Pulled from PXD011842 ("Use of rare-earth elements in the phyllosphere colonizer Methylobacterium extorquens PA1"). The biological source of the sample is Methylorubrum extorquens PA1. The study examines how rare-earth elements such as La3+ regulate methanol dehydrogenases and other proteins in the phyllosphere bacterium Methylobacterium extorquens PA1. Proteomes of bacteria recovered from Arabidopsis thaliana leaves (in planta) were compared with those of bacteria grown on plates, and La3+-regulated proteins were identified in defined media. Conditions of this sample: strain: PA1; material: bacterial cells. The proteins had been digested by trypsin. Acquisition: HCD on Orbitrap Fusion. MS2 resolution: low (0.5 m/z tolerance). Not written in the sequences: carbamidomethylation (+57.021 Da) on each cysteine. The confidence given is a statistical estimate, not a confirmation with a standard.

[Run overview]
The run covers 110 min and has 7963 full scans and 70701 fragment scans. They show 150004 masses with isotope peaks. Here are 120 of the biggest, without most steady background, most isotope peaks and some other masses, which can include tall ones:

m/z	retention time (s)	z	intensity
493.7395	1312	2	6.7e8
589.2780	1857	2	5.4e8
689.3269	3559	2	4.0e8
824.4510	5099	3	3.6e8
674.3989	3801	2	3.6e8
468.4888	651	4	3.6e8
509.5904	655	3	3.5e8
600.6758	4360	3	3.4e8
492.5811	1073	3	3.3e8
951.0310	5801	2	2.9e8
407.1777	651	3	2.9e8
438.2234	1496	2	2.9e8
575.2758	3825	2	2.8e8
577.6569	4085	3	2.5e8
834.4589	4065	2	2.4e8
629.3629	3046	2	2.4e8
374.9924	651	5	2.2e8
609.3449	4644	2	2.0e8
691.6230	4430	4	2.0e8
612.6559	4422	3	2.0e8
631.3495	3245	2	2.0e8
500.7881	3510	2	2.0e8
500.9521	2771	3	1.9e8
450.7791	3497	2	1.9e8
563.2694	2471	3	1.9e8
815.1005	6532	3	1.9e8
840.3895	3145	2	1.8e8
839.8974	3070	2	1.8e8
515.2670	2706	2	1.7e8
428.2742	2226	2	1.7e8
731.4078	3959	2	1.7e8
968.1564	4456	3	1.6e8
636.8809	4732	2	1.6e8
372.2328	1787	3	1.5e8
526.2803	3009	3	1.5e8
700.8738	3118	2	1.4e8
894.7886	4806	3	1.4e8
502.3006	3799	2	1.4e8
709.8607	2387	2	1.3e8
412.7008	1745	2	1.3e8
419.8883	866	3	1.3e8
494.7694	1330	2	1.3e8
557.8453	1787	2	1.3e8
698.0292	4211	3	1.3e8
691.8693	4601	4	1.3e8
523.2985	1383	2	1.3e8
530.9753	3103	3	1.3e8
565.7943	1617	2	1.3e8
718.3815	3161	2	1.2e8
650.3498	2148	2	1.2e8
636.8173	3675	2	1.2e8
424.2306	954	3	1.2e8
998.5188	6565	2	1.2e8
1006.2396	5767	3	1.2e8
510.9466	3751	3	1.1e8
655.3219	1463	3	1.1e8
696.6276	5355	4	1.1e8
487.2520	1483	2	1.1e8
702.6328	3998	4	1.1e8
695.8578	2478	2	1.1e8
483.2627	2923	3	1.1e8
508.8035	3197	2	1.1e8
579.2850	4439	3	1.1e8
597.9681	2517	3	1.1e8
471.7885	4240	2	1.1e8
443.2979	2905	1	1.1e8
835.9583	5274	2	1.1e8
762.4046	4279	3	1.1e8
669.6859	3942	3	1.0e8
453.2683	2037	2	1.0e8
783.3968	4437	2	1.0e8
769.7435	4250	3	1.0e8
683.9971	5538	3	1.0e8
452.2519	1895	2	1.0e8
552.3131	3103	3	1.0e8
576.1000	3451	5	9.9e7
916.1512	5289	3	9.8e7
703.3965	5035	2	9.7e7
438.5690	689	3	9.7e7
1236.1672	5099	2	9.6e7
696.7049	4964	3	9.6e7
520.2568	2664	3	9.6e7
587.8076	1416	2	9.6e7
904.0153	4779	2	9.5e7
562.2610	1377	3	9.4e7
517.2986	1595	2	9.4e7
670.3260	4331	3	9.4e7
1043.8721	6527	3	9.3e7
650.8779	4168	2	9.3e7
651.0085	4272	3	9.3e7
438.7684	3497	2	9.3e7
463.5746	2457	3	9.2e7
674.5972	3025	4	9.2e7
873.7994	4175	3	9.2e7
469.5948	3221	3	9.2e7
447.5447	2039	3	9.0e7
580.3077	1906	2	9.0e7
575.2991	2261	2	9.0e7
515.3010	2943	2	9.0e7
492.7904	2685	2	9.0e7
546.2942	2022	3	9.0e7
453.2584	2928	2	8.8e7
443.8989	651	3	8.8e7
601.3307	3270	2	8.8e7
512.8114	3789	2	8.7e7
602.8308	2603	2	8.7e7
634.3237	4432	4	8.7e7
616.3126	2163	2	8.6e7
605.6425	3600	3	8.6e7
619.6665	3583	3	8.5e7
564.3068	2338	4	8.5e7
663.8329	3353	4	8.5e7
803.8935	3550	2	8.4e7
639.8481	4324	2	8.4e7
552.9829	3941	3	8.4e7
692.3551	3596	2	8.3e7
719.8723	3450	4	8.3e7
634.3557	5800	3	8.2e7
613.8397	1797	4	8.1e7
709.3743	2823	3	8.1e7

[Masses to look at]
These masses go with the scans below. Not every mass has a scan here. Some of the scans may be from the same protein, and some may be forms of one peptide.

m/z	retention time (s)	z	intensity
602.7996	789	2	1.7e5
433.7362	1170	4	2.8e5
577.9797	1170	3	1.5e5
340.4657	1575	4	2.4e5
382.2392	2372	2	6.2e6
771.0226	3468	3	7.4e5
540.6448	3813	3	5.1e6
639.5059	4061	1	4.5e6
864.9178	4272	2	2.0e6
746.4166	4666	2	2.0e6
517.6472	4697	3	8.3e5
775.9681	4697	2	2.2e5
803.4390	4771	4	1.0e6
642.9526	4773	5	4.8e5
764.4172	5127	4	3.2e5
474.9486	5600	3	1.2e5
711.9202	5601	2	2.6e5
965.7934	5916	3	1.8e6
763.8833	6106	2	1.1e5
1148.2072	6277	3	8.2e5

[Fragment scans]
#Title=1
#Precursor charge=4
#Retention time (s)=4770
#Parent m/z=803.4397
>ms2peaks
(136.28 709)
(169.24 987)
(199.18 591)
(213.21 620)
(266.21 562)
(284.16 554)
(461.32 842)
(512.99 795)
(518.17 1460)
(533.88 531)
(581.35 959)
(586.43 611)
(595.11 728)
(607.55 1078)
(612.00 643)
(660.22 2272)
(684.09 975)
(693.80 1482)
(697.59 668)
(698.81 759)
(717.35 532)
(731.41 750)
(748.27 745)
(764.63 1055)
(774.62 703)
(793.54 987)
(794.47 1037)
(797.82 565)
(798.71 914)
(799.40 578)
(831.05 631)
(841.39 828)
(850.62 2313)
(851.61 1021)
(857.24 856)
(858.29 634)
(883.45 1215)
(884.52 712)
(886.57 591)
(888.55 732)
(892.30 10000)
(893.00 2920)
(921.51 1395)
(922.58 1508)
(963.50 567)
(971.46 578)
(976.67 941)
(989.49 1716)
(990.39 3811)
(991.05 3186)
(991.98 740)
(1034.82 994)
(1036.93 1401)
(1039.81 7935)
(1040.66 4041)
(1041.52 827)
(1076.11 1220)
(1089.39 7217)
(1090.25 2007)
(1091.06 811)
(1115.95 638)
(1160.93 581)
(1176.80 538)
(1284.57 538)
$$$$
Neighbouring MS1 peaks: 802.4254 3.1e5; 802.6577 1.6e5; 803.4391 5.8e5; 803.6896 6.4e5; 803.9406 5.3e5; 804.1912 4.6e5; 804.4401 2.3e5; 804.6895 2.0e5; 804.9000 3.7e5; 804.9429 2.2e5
Candidates: {"RLPVDEALESVRECGAPVVVIAGGEPLLHK": 0.90}
Protein: Adenosyl-hopene transferase HpnH (hpnH, A0A1S1P3Y7, Methylorubrum extorquens)
Peaks accounted for:
  199.18 y(3)++
  266.21 y(2)-H2O+
  284.16 y(2)+
  461.32 y(9)++
  518.17 y(10)++
  581.35 b(5)+
  607.55 y(5)+
  693.80 b(19)+++
  748.27 b(13)++
  793.54 y(7)+
  850.62 y(8)+
  851.61 y(8)+ 13C
  892.30 b(16)++
  921.51 y(9)+
  976.67 b(28)+++
  990.39 b(18)++
  1034.82 y(10)+
  1039.81 b(19)++
  1089.39 b(20)++

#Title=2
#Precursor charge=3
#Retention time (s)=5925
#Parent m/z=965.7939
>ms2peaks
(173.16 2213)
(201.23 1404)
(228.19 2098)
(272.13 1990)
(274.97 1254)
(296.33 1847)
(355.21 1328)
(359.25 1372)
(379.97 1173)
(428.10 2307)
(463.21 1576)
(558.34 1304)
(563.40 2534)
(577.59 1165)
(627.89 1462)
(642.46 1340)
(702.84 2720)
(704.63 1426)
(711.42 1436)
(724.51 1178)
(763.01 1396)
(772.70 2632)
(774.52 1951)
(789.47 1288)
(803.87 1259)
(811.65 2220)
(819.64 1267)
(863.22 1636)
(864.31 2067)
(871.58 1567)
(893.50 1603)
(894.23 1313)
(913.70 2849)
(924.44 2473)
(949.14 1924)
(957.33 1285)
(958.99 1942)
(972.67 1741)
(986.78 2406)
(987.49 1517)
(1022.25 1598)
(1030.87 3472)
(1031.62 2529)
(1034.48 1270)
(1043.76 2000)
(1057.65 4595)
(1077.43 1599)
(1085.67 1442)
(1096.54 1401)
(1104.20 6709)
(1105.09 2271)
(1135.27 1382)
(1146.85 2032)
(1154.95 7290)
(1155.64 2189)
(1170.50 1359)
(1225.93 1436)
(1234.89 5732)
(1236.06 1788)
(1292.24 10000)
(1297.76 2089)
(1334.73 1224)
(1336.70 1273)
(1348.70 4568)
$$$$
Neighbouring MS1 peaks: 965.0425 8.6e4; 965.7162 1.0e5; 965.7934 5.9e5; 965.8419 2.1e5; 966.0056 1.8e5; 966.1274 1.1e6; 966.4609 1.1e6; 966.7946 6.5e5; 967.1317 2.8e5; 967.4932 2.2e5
Candidates: {"VTINCTFFNNSSPDKIADFFDSVTR": 0.99}
Protein: Adenosyl-hopene transferase HpnH (hpnH, A0A1S1P3Y7, Methylorubrum extorquens)
Peaks accounted for:
  173.16 a(2)+
  201.23 b(2)+
  296.33 b(3)-H2O+
  577.59 y(5)+
  724.51 y(6)+
  871.58 y(7)+
  957.33 y(17)++
  986.78 y(8)+
  1030.87 y(18)++
  1057.65 y(9)+
  1104.20 y(19)++
  1154.95 y(20)++
  1170.50 y(10)+
  1234.89 y(21)++

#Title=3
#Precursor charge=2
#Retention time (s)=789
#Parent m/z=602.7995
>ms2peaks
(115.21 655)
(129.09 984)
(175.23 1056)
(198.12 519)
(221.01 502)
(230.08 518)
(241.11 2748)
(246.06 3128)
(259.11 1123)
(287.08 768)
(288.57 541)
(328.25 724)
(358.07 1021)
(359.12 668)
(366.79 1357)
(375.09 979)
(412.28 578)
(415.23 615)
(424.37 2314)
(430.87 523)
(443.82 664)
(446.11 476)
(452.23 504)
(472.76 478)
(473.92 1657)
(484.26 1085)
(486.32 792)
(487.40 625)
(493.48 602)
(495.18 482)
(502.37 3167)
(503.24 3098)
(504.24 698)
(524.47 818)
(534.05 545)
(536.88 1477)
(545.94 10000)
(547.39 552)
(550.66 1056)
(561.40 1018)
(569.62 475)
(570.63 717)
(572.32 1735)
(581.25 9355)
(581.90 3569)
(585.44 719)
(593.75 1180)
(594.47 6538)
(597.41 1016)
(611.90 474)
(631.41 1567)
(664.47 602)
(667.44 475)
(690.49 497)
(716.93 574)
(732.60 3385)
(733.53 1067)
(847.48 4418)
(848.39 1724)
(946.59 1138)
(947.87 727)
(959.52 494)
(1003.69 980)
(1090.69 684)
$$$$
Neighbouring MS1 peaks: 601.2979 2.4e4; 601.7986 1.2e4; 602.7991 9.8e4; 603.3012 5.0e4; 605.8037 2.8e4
Candidates: {"[+43.0058]-ASGVDTKQEAR": 0.85, "anything else": 0.15}
Protein: Adenosyl-hopene transferase HpnH (hpnH, A0A1S1P3Y7, Methylorubrum extorquens)
Peaks accounted for:
  115.21 b(1)+
  175.23 y(1)+
  241.11 b(3)-H2O+
  246.06 y(2)+
  259.11 b(3)+
  366.79 y(6)++
  375.09 y(3)+
  424.37 y(7)++
  473.92 y(8)++
  486.32 y(4)-NH3+
  502.37 y(9)++
  536.88 y(10)-H2O++
  545.94 y(10)++
  593.75 precursor-H2O++
  631.41 y(5)+
  732.60 y(6)+
  733.53 y(6)+ 13C
  847.48 y(7)+
  848.39 y(7)+ 13C
  946.59 y(8)+
  959.52 b(9)+
  1003.69 y(9)+
  1090.69 y(10)+

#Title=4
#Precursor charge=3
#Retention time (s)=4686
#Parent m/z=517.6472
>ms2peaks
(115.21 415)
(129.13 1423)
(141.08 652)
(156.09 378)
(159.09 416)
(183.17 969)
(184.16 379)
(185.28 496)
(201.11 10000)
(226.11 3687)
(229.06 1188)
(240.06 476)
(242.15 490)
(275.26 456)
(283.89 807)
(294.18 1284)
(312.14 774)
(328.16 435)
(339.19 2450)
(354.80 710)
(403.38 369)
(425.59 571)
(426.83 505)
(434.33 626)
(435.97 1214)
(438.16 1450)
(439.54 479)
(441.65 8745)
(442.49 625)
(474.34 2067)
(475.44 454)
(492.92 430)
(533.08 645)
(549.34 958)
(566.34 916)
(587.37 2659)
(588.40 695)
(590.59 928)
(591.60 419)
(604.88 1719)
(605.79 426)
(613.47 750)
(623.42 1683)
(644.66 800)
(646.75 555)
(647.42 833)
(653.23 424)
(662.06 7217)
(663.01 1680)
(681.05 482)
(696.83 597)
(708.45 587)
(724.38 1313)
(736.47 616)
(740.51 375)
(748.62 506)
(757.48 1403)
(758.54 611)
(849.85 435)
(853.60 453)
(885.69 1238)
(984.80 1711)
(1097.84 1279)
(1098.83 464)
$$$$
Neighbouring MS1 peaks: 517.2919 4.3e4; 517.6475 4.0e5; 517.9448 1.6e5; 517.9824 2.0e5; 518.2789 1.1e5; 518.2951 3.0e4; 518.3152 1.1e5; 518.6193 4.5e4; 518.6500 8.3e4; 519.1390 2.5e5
Candidates: {"DLPQIVQGIIAQKK": 0.99}
Protein: Adenosyl-hopene transferase HpnH (hpnH, A0A1S1P3Y7, Methylorubrum extorquens)
Peaks accounted for:
  129.13 y(1)-H2O+
  201.11 a(2)+
  229.06 b(2)+
  275.26 y(2)+
  294.18 y(5)++
  403.38 y(3)+
  441.65 y(12)+++
  474.34 y(4)+
  475.44 y(4)+ 13C
  492.92 y(9)++
  549.34 y(10)++ or b(5)-H2O+
  587.37 y(5)+
  588.40 y(5)+ 13C
  613.47 y(11)++
  662.06 y(12)++
  740.51 y(7)-NH3+
  757.48 y(7)+
  758.54 y(7)+ 13C
  885.69 y(8)+
  984.80 y(9)+
  1097.84 y(10)+
  1098.83 y(10)+ 13C

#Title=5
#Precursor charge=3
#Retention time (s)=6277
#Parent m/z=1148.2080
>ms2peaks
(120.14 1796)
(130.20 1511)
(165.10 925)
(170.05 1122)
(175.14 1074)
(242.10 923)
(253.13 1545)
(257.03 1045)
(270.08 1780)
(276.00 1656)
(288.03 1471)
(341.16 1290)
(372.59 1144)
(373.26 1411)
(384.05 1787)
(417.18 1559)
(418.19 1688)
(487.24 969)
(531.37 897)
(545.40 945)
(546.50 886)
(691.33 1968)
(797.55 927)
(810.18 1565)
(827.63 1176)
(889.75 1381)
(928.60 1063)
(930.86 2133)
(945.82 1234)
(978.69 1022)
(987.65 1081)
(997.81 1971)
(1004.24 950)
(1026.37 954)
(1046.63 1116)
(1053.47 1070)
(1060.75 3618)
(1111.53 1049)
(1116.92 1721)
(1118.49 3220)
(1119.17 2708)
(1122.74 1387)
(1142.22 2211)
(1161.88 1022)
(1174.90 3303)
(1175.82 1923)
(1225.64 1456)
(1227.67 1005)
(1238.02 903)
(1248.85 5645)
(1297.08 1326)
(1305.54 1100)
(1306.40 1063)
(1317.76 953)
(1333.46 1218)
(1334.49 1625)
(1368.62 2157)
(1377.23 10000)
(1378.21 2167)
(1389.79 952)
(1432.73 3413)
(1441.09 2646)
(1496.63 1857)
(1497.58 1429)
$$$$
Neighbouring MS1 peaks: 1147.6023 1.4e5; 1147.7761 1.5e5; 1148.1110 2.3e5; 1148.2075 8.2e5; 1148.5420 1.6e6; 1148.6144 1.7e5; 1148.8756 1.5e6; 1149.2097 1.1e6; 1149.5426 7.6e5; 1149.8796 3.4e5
Candidates: {"WTFQQSGLFLDFLAGNQTYHCTPWGNPTR": 0.99}
Protein: Adenosyl-hopene transferase HpnH (hpnH, A0A1S1P3Y7, Methylorubrum extorquens)
Peaks accounted for:
  120.14 immonium F
  175.14 y(1)+
  270.08 b(2)-H2O+
  276.00 y(2)+
  288.03 b(2)+
  373.26 y(3)+
  417.18 b(3)-H2O+
  487.24 y(4)+
  691.33 b(5)+
  827.63 y(7)+ or b(14)++
  928.60 y(8)+
  930.86 y(16)++
  1060.75 y(18)++
  1118.49 y(19)++
  1142.22 precursor-H2O+++
  1174.90 y(20)++
  1225.64 y(10)+
  1305.54 b(11)-H2O+
  1306.40 b(11)-H2O+ 13C
  1333.46 y(23)++
  1441.09 y(25)++ or b(24)-H2O++

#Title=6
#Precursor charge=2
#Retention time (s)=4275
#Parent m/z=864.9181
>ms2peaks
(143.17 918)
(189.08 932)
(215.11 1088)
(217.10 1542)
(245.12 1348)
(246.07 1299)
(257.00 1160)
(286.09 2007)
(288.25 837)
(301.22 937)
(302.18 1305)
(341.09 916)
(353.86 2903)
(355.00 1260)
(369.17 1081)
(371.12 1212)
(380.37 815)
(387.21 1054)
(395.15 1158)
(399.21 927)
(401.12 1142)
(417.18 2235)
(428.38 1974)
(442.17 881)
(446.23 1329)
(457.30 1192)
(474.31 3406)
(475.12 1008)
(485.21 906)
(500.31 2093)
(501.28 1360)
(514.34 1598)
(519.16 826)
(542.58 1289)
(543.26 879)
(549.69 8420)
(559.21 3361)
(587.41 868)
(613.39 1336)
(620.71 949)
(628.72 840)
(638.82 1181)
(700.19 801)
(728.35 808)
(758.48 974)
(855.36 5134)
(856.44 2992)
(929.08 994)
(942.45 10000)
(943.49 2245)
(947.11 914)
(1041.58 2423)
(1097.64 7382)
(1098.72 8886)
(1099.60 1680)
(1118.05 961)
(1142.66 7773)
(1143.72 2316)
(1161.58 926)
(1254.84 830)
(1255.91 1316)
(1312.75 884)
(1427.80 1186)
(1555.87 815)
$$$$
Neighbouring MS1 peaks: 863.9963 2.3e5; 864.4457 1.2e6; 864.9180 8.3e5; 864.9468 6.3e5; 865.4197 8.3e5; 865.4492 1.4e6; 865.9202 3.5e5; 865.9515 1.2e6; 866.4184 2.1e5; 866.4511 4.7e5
Candidates: {"MGIDGITVSPGYAYER": 0.99}
Protein: Adenosyl-hopene transferase HpnH (hpnH, A0A1S1P3Y7, Methylorubrum extorquens)
Peaks accounted for:
  189.08 b(2)+
  302.18 b(3)+
  399.21 b(4)-H2O+
  417.18 b(4)+
  446.23 a(5)+
  474.31 b(5)+
  475.12 b(5)+ 13C
  559.21 a(6)+
  587.41 b(6)+
  628.72 y(11)++
  758.48 y(6)+
  855.36 y(7)+
  856.44 y(7)+ 13C
  942.45 y(8)+
  943.49 y(8)+ 13C
  1041.58 y(9)+
  1142.66 y(10)+
  1143.72 y(10)+ 13C
  1255.91 y(11)+
  1312.75 y(12)+
  1427.80 y(13)+

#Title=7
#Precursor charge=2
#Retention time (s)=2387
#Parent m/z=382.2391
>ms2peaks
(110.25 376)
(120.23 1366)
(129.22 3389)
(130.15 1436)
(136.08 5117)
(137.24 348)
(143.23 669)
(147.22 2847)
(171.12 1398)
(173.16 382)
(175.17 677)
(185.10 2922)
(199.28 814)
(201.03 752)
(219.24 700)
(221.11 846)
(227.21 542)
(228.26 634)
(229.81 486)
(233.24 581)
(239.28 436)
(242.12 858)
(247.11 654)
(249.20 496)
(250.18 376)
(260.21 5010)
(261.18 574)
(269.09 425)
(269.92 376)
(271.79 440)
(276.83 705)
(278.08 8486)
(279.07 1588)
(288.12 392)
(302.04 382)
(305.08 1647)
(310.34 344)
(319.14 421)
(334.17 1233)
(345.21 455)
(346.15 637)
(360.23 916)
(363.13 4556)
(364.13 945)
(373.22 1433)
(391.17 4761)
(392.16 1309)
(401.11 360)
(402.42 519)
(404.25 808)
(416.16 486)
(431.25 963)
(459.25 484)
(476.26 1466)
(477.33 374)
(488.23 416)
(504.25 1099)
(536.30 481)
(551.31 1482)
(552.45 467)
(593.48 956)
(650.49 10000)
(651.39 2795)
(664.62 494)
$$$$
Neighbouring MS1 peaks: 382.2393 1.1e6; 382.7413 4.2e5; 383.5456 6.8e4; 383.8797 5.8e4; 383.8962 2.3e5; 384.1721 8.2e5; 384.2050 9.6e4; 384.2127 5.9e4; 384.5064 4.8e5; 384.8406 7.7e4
Candidates: {"IGGYILK": 0.99}
Protein: Adenosyl-hopene transferase HpnH (hpnH, A0A1S1P3Y7, Methylorubrum extorquens)
Peaks accounted for:
  129.22 y(1)-H2O+
  136.08 immonium Y
  143.23 a(2)+
  147.22 y(1)+
  171.12 b(2)+
  228.26 b(3)+
  242.12 y(2)-H2O+
  260.21 y(2)+
  391.17 b(4)+
  392.16 b(4)+ 13C
  504.25 b(5)+
  536.30 y(4)+
  593.48 y(5)+
  650.49 y(6)+
  651.39 y(6)+ 13C

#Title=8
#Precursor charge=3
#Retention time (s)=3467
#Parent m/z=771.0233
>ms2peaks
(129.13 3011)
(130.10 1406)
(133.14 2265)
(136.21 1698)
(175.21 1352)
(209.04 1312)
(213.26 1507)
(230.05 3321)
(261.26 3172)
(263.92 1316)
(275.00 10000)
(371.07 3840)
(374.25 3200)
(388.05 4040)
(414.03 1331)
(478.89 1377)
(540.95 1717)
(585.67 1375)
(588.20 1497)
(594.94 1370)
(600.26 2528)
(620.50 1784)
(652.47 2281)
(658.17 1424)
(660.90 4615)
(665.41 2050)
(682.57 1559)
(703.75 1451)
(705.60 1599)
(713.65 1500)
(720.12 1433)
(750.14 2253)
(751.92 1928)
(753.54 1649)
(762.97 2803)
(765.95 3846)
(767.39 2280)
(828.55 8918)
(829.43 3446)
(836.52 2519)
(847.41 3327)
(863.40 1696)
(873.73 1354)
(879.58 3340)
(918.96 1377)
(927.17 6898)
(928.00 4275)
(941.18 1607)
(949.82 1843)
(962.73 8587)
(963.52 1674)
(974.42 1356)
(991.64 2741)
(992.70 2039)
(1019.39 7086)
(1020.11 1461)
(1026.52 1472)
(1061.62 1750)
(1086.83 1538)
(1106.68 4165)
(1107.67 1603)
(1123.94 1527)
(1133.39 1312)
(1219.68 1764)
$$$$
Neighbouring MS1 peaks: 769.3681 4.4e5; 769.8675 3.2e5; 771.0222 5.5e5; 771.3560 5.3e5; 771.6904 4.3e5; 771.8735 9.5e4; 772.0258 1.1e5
Candidates: {"CNLACAGCGKIDYPDEILNK": 0.99}
Protein: Adenosyl-hopene transferase HpnH (hpnH, A0A1S1P3Y7, Methylorubrum extorquens)
Peaks accounted for:
  129.13 y(1)-H2O+
  133.14 a(1)+
  136.21 immonium Y
  261.26 y(2)+
  275.00 b(2)+
  374.25 y(3)+
  388.05 b(3)+
  660.90 b(12)++
  828.55 y(7)+
  829.43 y(7)+ 13C
  847.41 y(15)++
  927.17 y(16)++
  962.73 y(17)++
  991.64 y(8)+
  992.70 y(8)+ 13C
  1019.39 y(18)++
  1106.68 y(9)+
  1107.67 y(9)+ 13C
  1219.68 y(10)+

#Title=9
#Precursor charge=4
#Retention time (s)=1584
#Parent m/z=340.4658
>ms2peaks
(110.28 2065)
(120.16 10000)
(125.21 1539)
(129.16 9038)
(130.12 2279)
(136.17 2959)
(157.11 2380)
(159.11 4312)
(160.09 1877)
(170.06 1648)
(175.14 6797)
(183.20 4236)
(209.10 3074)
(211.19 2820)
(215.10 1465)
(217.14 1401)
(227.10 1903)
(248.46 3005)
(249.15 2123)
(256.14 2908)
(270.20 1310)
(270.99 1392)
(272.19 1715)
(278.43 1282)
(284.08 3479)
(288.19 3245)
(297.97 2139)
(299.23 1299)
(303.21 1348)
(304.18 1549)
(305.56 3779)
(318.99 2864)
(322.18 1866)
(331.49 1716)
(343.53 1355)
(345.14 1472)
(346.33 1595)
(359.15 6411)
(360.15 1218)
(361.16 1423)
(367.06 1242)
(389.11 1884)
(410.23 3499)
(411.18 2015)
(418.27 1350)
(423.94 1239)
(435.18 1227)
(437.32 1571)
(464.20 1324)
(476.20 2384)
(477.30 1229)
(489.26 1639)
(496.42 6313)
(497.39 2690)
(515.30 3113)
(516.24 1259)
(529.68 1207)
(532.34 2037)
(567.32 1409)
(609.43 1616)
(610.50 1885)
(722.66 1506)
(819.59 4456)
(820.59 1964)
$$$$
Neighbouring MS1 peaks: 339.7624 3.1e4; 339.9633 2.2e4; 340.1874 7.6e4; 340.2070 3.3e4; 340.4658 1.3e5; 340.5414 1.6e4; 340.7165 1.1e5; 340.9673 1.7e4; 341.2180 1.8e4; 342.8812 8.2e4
Candidates: {"KPWKPLIHAIR": 0.99}
Protein: Adenosyl-hopene transferase HpnH (hpnH, A0A1S1P3Y7, Methylorubrum extorquens)
Peaks accounted for:
  157.11 y(1)-H2O+
  159.11 immonium W
  175.14 y(1)+
  270.20 y(2)-H2O+
  288.19 y(2)+
  305.56 y(5)++
  359.15 y(3)+
  360.15 y(3)+ 13C
  410.23 y(7)++
  496.42 y(4)+
  497.39 y(4)+ 13C
  567.32 y(9)++
  609.43 y(5)+
  819.59 y(7)+
  820.59 y(7)+ 13C

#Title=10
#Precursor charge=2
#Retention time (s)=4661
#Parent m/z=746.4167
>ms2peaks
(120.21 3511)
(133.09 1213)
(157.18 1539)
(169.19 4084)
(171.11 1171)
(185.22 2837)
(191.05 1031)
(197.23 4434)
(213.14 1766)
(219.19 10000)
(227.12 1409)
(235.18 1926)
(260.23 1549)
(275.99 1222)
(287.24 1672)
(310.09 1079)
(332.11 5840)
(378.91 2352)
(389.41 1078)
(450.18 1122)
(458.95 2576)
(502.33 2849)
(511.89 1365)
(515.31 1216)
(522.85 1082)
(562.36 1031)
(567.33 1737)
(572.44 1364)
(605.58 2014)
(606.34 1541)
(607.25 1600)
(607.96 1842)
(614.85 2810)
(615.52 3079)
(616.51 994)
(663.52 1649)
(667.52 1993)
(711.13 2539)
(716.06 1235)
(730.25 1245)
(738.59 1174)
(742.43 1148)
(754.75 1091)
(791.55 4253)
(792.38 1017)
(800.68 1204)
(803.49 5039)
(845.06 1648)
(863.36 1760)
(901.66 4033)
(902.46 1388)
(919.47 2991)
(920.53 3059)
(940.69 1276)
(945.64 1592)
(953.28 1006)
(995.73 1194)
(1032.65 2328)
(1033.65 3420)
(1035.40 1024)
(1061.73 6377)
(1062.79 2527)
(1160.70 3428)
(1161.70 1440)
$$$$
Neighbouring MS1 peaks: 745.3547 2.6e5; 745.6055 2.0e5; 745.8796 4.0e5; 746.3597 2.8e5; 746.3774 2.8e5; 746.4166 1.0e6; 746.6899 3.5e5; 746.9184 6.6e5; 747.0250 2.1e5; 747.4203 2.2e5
Candidates: {"FAIVCTNALLLEK": 0.99}
Protein: Adenosyl-hopene transferase HpnH (hpnH, A0A1S1P3Y7, Methylorubrum extorquens)
Peaks accounted for:
  191.05 a(2)+
  219.19 b(2)+
  275.99 y(2)+
  332.11 b(3)+
  389.41 y(3)+
  502.33 y(4)+
  615.52 y(5)+
  616.51 y(5)+ 13C
  800.68 y(7)+
  901.66 y(8)+
  902.46 y(8)+ 13C
  1061.73 y(9)+
  1062.79 y(9)+ 13C
  1160.70 y(10)+
  1161.70 y(10)+ 13C

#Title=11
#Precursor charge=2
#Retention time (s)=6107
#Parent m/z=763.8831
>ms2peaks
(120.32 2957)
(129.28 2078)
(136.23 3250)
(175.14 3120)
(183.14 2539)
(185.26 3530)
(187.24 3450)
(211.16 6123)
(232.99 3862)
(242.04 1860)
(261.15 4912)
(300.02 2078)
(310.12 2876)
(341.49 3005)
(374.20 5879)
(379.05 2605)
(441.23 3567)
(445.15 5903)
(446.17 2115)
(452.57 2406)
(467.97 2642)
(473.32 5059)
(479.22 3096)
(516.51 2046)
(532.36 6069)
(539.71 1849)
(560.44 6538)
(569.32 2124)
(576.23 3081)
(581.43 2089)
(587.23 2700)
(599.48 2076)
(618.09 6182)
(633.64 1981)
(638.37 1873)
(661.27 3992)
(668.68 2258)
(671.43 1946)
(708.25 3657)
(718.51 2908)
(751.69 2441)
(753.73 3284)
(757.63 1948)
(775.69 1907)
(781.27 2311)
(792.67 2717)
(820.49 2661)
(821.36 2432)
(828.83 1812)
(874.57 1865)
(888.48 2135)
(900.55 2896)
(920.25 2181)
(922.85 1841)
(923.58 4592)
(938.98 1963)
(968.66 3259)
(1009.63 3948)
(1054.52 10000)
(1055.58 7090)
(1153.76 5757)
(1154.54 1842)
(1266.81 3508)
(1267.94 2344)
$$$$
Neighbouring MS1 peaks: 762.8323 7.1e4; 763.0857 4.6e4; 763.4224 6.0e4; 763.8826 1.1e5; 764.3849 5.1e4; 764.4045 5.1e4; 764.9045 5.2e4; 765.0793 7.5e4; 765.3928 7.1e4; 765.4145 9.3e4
Candidates: {"YPLVMMMEPLFR": 0.99}
Protein: Adenosyl-hopene transferase HpnH (hpnH, A0A1S1P3Y7, Methylorubrum extorquens)
Peaks accounted for:
  175.14 y(1)+
  261.15 b(2)+
  374.20 b(3)+
  473.32 b(4)+
  532.36 y(4)+
  661.27 y(5)+
  923.58 y(7)+
  1054.52 y(8)+
  1055.58 y(8)+ 13C
  1153.76 y(9)+
  1266.81 y(10)+
  1267.94 y(10)+ 13C

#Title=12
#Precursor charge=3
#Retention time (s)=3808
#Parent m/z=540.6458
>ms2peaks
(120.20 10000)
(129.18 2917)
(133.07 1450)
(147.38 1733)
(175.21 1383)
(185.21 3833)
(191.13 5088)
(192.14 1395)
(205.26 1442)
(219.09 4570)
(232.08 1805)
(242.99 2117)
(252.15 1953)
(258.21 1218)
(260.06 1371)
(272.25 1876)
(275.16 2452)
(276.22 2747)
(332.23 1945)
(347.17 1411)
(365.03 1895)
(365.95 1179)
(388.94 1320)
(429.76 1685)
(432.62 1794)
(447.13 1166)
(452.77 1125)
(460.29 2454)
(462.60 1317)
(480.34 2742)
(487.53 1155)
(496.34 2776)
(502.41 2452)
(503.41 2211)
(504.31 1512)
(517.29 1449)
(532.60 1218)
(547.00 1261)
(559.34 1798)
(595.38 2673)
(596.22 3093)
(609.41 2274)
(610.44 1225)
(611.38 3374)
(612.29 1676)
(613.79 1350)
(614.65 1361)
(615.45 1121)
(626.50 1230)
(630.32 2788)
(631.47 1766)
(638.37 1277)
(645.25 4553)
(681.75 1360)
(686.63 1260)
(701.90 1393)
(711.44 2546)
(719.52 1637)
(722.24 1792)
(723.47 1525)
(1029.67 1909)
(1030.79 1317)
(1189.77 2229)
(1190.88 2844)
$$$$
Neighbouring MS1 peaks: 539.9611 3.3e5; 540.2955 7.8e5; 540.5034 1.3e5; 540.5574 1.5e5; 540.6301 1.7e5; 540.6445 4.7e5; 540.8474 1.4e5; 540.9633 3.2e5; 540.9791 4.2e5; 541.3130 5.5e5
Compared with scan 10, this peptide measures about 128.10 Da heavier. The peaks in common include that scan's b(2)+ and b(3)+. Shifted by that mass: that scan's y(3)+ to 517.29 (y(4)+ here), y(4)+ to 630.32 (y(5)+ here), y(8)+ to 1029.67 (y(9)+ here), y(9)+ to 1189.77 (y(10)+ here).
Candidates: {"FAIVCTNALLLEKK": 0.60, "KFAIVCTNALLLEK": 0.40}
The fragments do not clearly separate these candidates.
Protein: Adenosyl-hopene transferase HpnH (hpnH, A0A1S1P3Y7, Methylorubrum extorquens), if the peptide is right
Peaks accounted for (top candidate):
  120.20 immonium F
  191.13 a(2)+
  219.09 b(2)+
  258.21 y(2)-NH3+
  275.16 y(2)+
  332.23 b(3)+
  517.29 y(4)+
  595.38 y(10)++
  630.32 y(5)+
  645.25 y(11)++
  701.90 y(12)++
  1029.67 y(9)+
  1030.79 y(9)+ 13C
  1189.77 y(10)+

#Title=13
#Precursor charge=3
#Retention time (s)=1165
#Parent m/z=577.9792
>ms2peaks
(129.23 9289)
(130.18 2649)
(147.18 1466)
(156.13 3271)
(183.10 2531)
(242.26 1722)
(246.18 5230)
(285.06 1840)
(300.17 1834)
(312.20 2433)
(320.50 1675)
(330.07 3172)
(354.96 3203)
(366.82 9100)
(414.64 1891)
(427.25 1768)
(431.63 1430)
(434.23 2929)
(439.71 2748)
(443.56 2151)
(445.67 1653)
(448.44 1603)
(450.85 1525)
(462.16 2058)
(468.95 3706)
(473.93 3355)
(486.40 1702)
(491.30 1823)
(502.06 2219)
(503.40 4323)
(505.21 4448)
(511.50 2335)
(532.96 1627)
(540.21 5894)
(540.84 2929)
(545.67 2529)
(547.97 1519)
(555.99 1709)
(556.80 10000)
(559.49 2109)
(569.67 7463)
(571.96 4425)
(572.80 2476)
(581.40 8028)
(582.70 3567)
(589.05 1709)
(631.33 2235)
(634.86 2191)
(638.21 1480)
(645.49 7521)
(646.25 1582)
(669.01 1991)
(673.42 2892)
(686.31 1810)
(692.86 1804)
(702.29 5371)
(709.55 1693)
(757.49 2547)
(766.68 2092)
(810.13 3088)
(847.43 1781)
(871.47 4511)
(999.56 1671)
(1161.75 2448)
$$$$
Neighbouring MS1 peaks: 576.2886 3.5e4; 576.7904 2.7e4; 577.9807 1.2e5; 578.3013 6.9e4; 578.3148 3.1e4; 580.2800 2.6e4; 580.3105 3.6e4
Relative to scan 3, this peptide measures about 527.33 Da heavier. Recurring here: that scan's y(2)+, y(5)+, y(6)++, y(7)+, y(8)++ and y(10)++.
Candidates: {"LSEIKASGVDTKQEAR": 0.99}
Protein: Adenosyl-hopene transferase HpnH (hpnH, A0A1S1P3Y7, Methylorubrum extorquens)
Peaks accounted for:
  183.10 b(2)-H2O+
  246.18 y(2)+
  312.20 b(3)-H2O+
  330.07 b(3)+
  366.82 y(6)++
  434.23 b(9)-H2O++
  443.56 b(9)++
  473.93 y(8)++
  503.40 y(4)+
  511.50 y(14)+++
  545.67 y(10)++
  571.96 precursor-H2O+++
  581.40 y(11)++
  631.33 y(5)+
  645.49 y(12)++
  702.29 y(13)++
  766.68 y(14)++
  810.13 y(15)++
  847.43 y(7)+
  1161.75 y(11)+

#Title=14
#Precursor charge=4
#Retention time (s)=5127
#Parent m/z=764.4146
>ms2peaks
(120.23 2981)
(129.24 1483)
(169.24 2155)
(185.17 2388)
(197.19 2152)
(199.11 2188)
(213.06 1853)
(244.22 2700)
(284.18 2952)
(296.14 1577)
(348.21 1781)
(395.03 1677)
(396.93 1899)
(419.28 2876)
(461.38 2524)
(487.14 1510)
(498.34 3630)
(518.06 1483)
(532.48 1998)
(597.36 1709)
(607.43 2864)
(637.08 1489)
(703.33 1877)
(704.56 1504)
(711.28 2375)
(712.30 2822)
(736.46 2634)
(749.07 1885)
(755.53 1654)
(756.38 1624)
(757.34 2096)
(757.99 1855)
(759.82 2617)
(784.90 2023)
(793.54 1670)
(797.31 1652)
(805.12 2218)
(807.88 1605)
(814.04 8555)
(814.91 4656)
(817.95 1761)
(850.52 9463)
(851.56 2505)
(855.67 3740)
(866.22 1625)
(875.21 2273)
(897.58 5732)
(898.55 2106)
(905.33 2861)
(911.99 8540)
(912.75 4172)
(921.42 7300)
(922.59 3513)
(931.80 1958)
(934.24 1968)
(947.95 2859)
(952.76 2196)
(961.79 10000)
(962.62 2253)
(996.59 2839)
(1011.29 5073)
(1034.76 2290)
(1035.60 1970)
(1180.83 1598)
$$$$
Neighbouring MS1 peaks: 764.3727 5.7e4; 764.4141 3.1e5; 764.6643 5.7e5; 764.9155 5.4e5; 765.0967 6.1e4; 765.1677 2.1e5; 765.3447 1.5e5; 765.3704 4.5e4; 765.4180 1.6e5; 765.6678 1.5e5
Relative to scan 1, the neutral mass is about 156.10 Da lighter. Shared peaks include scan 1's y(3)++, y(5)+, y(7)+, y(8)+, y(9)+, y(9)++, y(10)+ and y(10)++. Shifted by that mass, divided by the ion's charge: scan 1's b(16)++ to 814.04 (b(15)++ here), b(18)++ to 911.99 (b(17)++ here), b(19)++ to 961.79 (b(18)++ here), b(20)++ to 1011.29 (b(19)++ here).
Candidates: {"LPVDEALESVRECGAPVVVIAGGEPLLHK": 0.90}
Protein: Adenosyl-hopene transferase HpnH (hpnH, A0A1S1P3Y7, Methylorubrum extorquens)
Peaks accounted for:
  199.11 y(3)++
  284.18 y(2)+
  461.38 y(9)++
  518.06 y(10)++
  597.36 a(6)+
  607.43 y(5)+
  736.46 y(6)+
  793.54 y(7)+
  814.04 b(15)++
  850.52 y(8)+
  851.56 y(8)+ 13C
  911.99 b(17)++
  921.42 y(9)+
  922.59 y(9)+ 13C
  961.79 b(18)++
  1011.29 b(19)++
  1034.76 y(10)+

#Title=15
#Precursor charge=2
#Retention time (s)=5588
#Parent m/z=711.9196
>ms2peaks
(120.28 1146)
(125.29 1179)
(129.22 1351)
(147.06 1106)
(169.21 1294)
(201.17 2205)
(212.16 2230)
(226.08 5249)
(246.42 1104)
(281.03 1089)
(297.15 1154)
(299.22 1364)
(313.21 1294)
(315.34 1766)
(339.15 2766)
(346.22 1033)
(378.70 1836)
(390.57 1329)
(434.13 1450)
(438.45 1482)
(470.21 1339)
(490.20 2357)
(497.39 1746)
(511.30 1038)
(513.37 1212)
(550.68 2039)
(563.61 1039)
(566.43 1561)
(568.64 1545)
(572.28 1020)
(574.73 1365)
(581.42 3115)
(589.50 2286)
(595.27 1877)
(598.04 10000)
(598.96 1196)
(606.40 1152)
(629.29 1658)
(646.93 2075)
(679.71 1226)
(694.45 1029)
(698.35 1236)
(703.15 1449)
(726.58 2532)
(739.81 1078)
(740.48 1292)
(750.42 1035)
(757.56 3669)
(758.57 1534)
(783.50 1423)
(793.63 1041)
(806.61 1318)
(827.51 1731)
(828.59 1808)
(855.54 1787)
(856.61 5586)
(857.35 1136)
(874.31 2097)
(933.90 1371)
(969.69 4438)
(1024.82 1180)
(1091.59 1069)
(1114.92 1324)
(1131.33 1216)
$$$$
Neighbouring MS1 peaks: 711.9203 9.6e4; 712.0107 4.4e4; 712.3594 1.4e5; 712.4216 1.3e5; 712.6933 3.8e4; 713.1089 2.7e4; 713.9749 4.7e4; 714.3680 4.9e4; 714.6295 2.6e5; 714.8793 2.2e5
Compared with scan 4, the neutral mass is about 128.10 Da lighter. Moved by the same mass: scan 4's y(2)+ to 147.06 (y(1)+ here), y(4)+ to 346.22 (y(3)+ here), y(7)+ to 629.29 (y(6)+ here), y(8)+ to 757.56 (y(7)+ here), y(9)+ to 856.61 (y(8)+ here).
Candidates: {"DLPQIVQGIIAQK": 0.99}
Protein: Adenosyl-hopene transferase HpnH (hpnH, A0A1S1P3Y7, Methylorubrum extorquens)
Peaks accounted for:
  129.22 y(1)-H2O+
  147.06 y(1)+
  201.17 a(2)+
  315.34 y(6)++
  346.22 y(3)+
  572.28 y(5)+
  598.04 y(11)++
  629.29 y(6)+
  703.15 precursor-H2O++
  740.48 y(7)-NH3+
  757.56 y(7)+
  758.57 y(7)+ 13C
  856.61 y(8)+
  969.69 y(9)+

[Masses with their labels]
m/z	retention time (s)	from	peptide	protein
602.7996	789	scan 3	[+43.0058]-ASGVDTKQEAR	hpnH
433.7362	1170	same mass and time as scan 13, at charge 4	LSEIKASGVDTKQEAR	hpnH
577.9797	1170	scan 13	LSEIKASGVDTKQEAR	hpnH
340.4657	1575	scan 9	KPWKPLIHAIR	hpnH
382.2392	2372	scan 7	IGGYILK	hpnH
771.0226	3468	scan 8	CNLACAGCGKIDYPDEILNK	hpnH
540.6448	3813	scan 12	FAIVCTNALLLEKK (uncertain)	hpnH, if the peptide is right
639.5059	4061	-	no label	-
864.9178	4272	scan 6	MGIDGITVSPGYAYER	hpnH
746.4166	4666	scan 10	FAIVCTNALLLEK	hpnH
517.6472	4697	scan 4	DLPQIVQGIIAQKK	hpnH
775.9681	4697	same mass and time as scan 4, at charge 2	DLPQIVQGIIAQKK	hpnH
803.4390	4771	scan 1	RLPVDEALESVRECGAPVVVIAGGEPLLHK	hpnH
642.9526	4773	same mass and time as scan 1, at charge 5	RLPVDEALESVRECGAPVVVIAGGEPLLHK	hpnH
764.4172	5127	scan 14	LPVDEALESVRECGAPVVVIAGGEPLLHK	hpnH
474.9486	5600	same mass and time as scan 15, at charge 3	DLPQIVQGIIAQK	hpnH
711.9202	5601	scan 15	DLPQIVQGIIAQK	hpnH
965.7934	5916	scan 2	VTINCTFFNNSSPDKIADFFDSVTR	hpnH
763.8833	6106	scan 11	YPLVMMMEPLFR	hpnH
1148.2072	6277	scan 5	WTFQQSGLFLDFLAGNQTYHCTPWGNPTR	hpnH

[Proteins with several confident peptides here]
- Scans 1, 2, 3, 4, 5, 6, 7, 8, 9, 10, 11, 13, 14 and 15: 14 peptides of Adenosyl-hopene transferase HpnH (hpnH, A0A1S1P3Y7, Methylorubrum extorquens). These scans cover residues 11-17, 26-114, 165-205, 237-265, 325-335 and 367-382 of its 387 residues. Scan 12 may belong here too.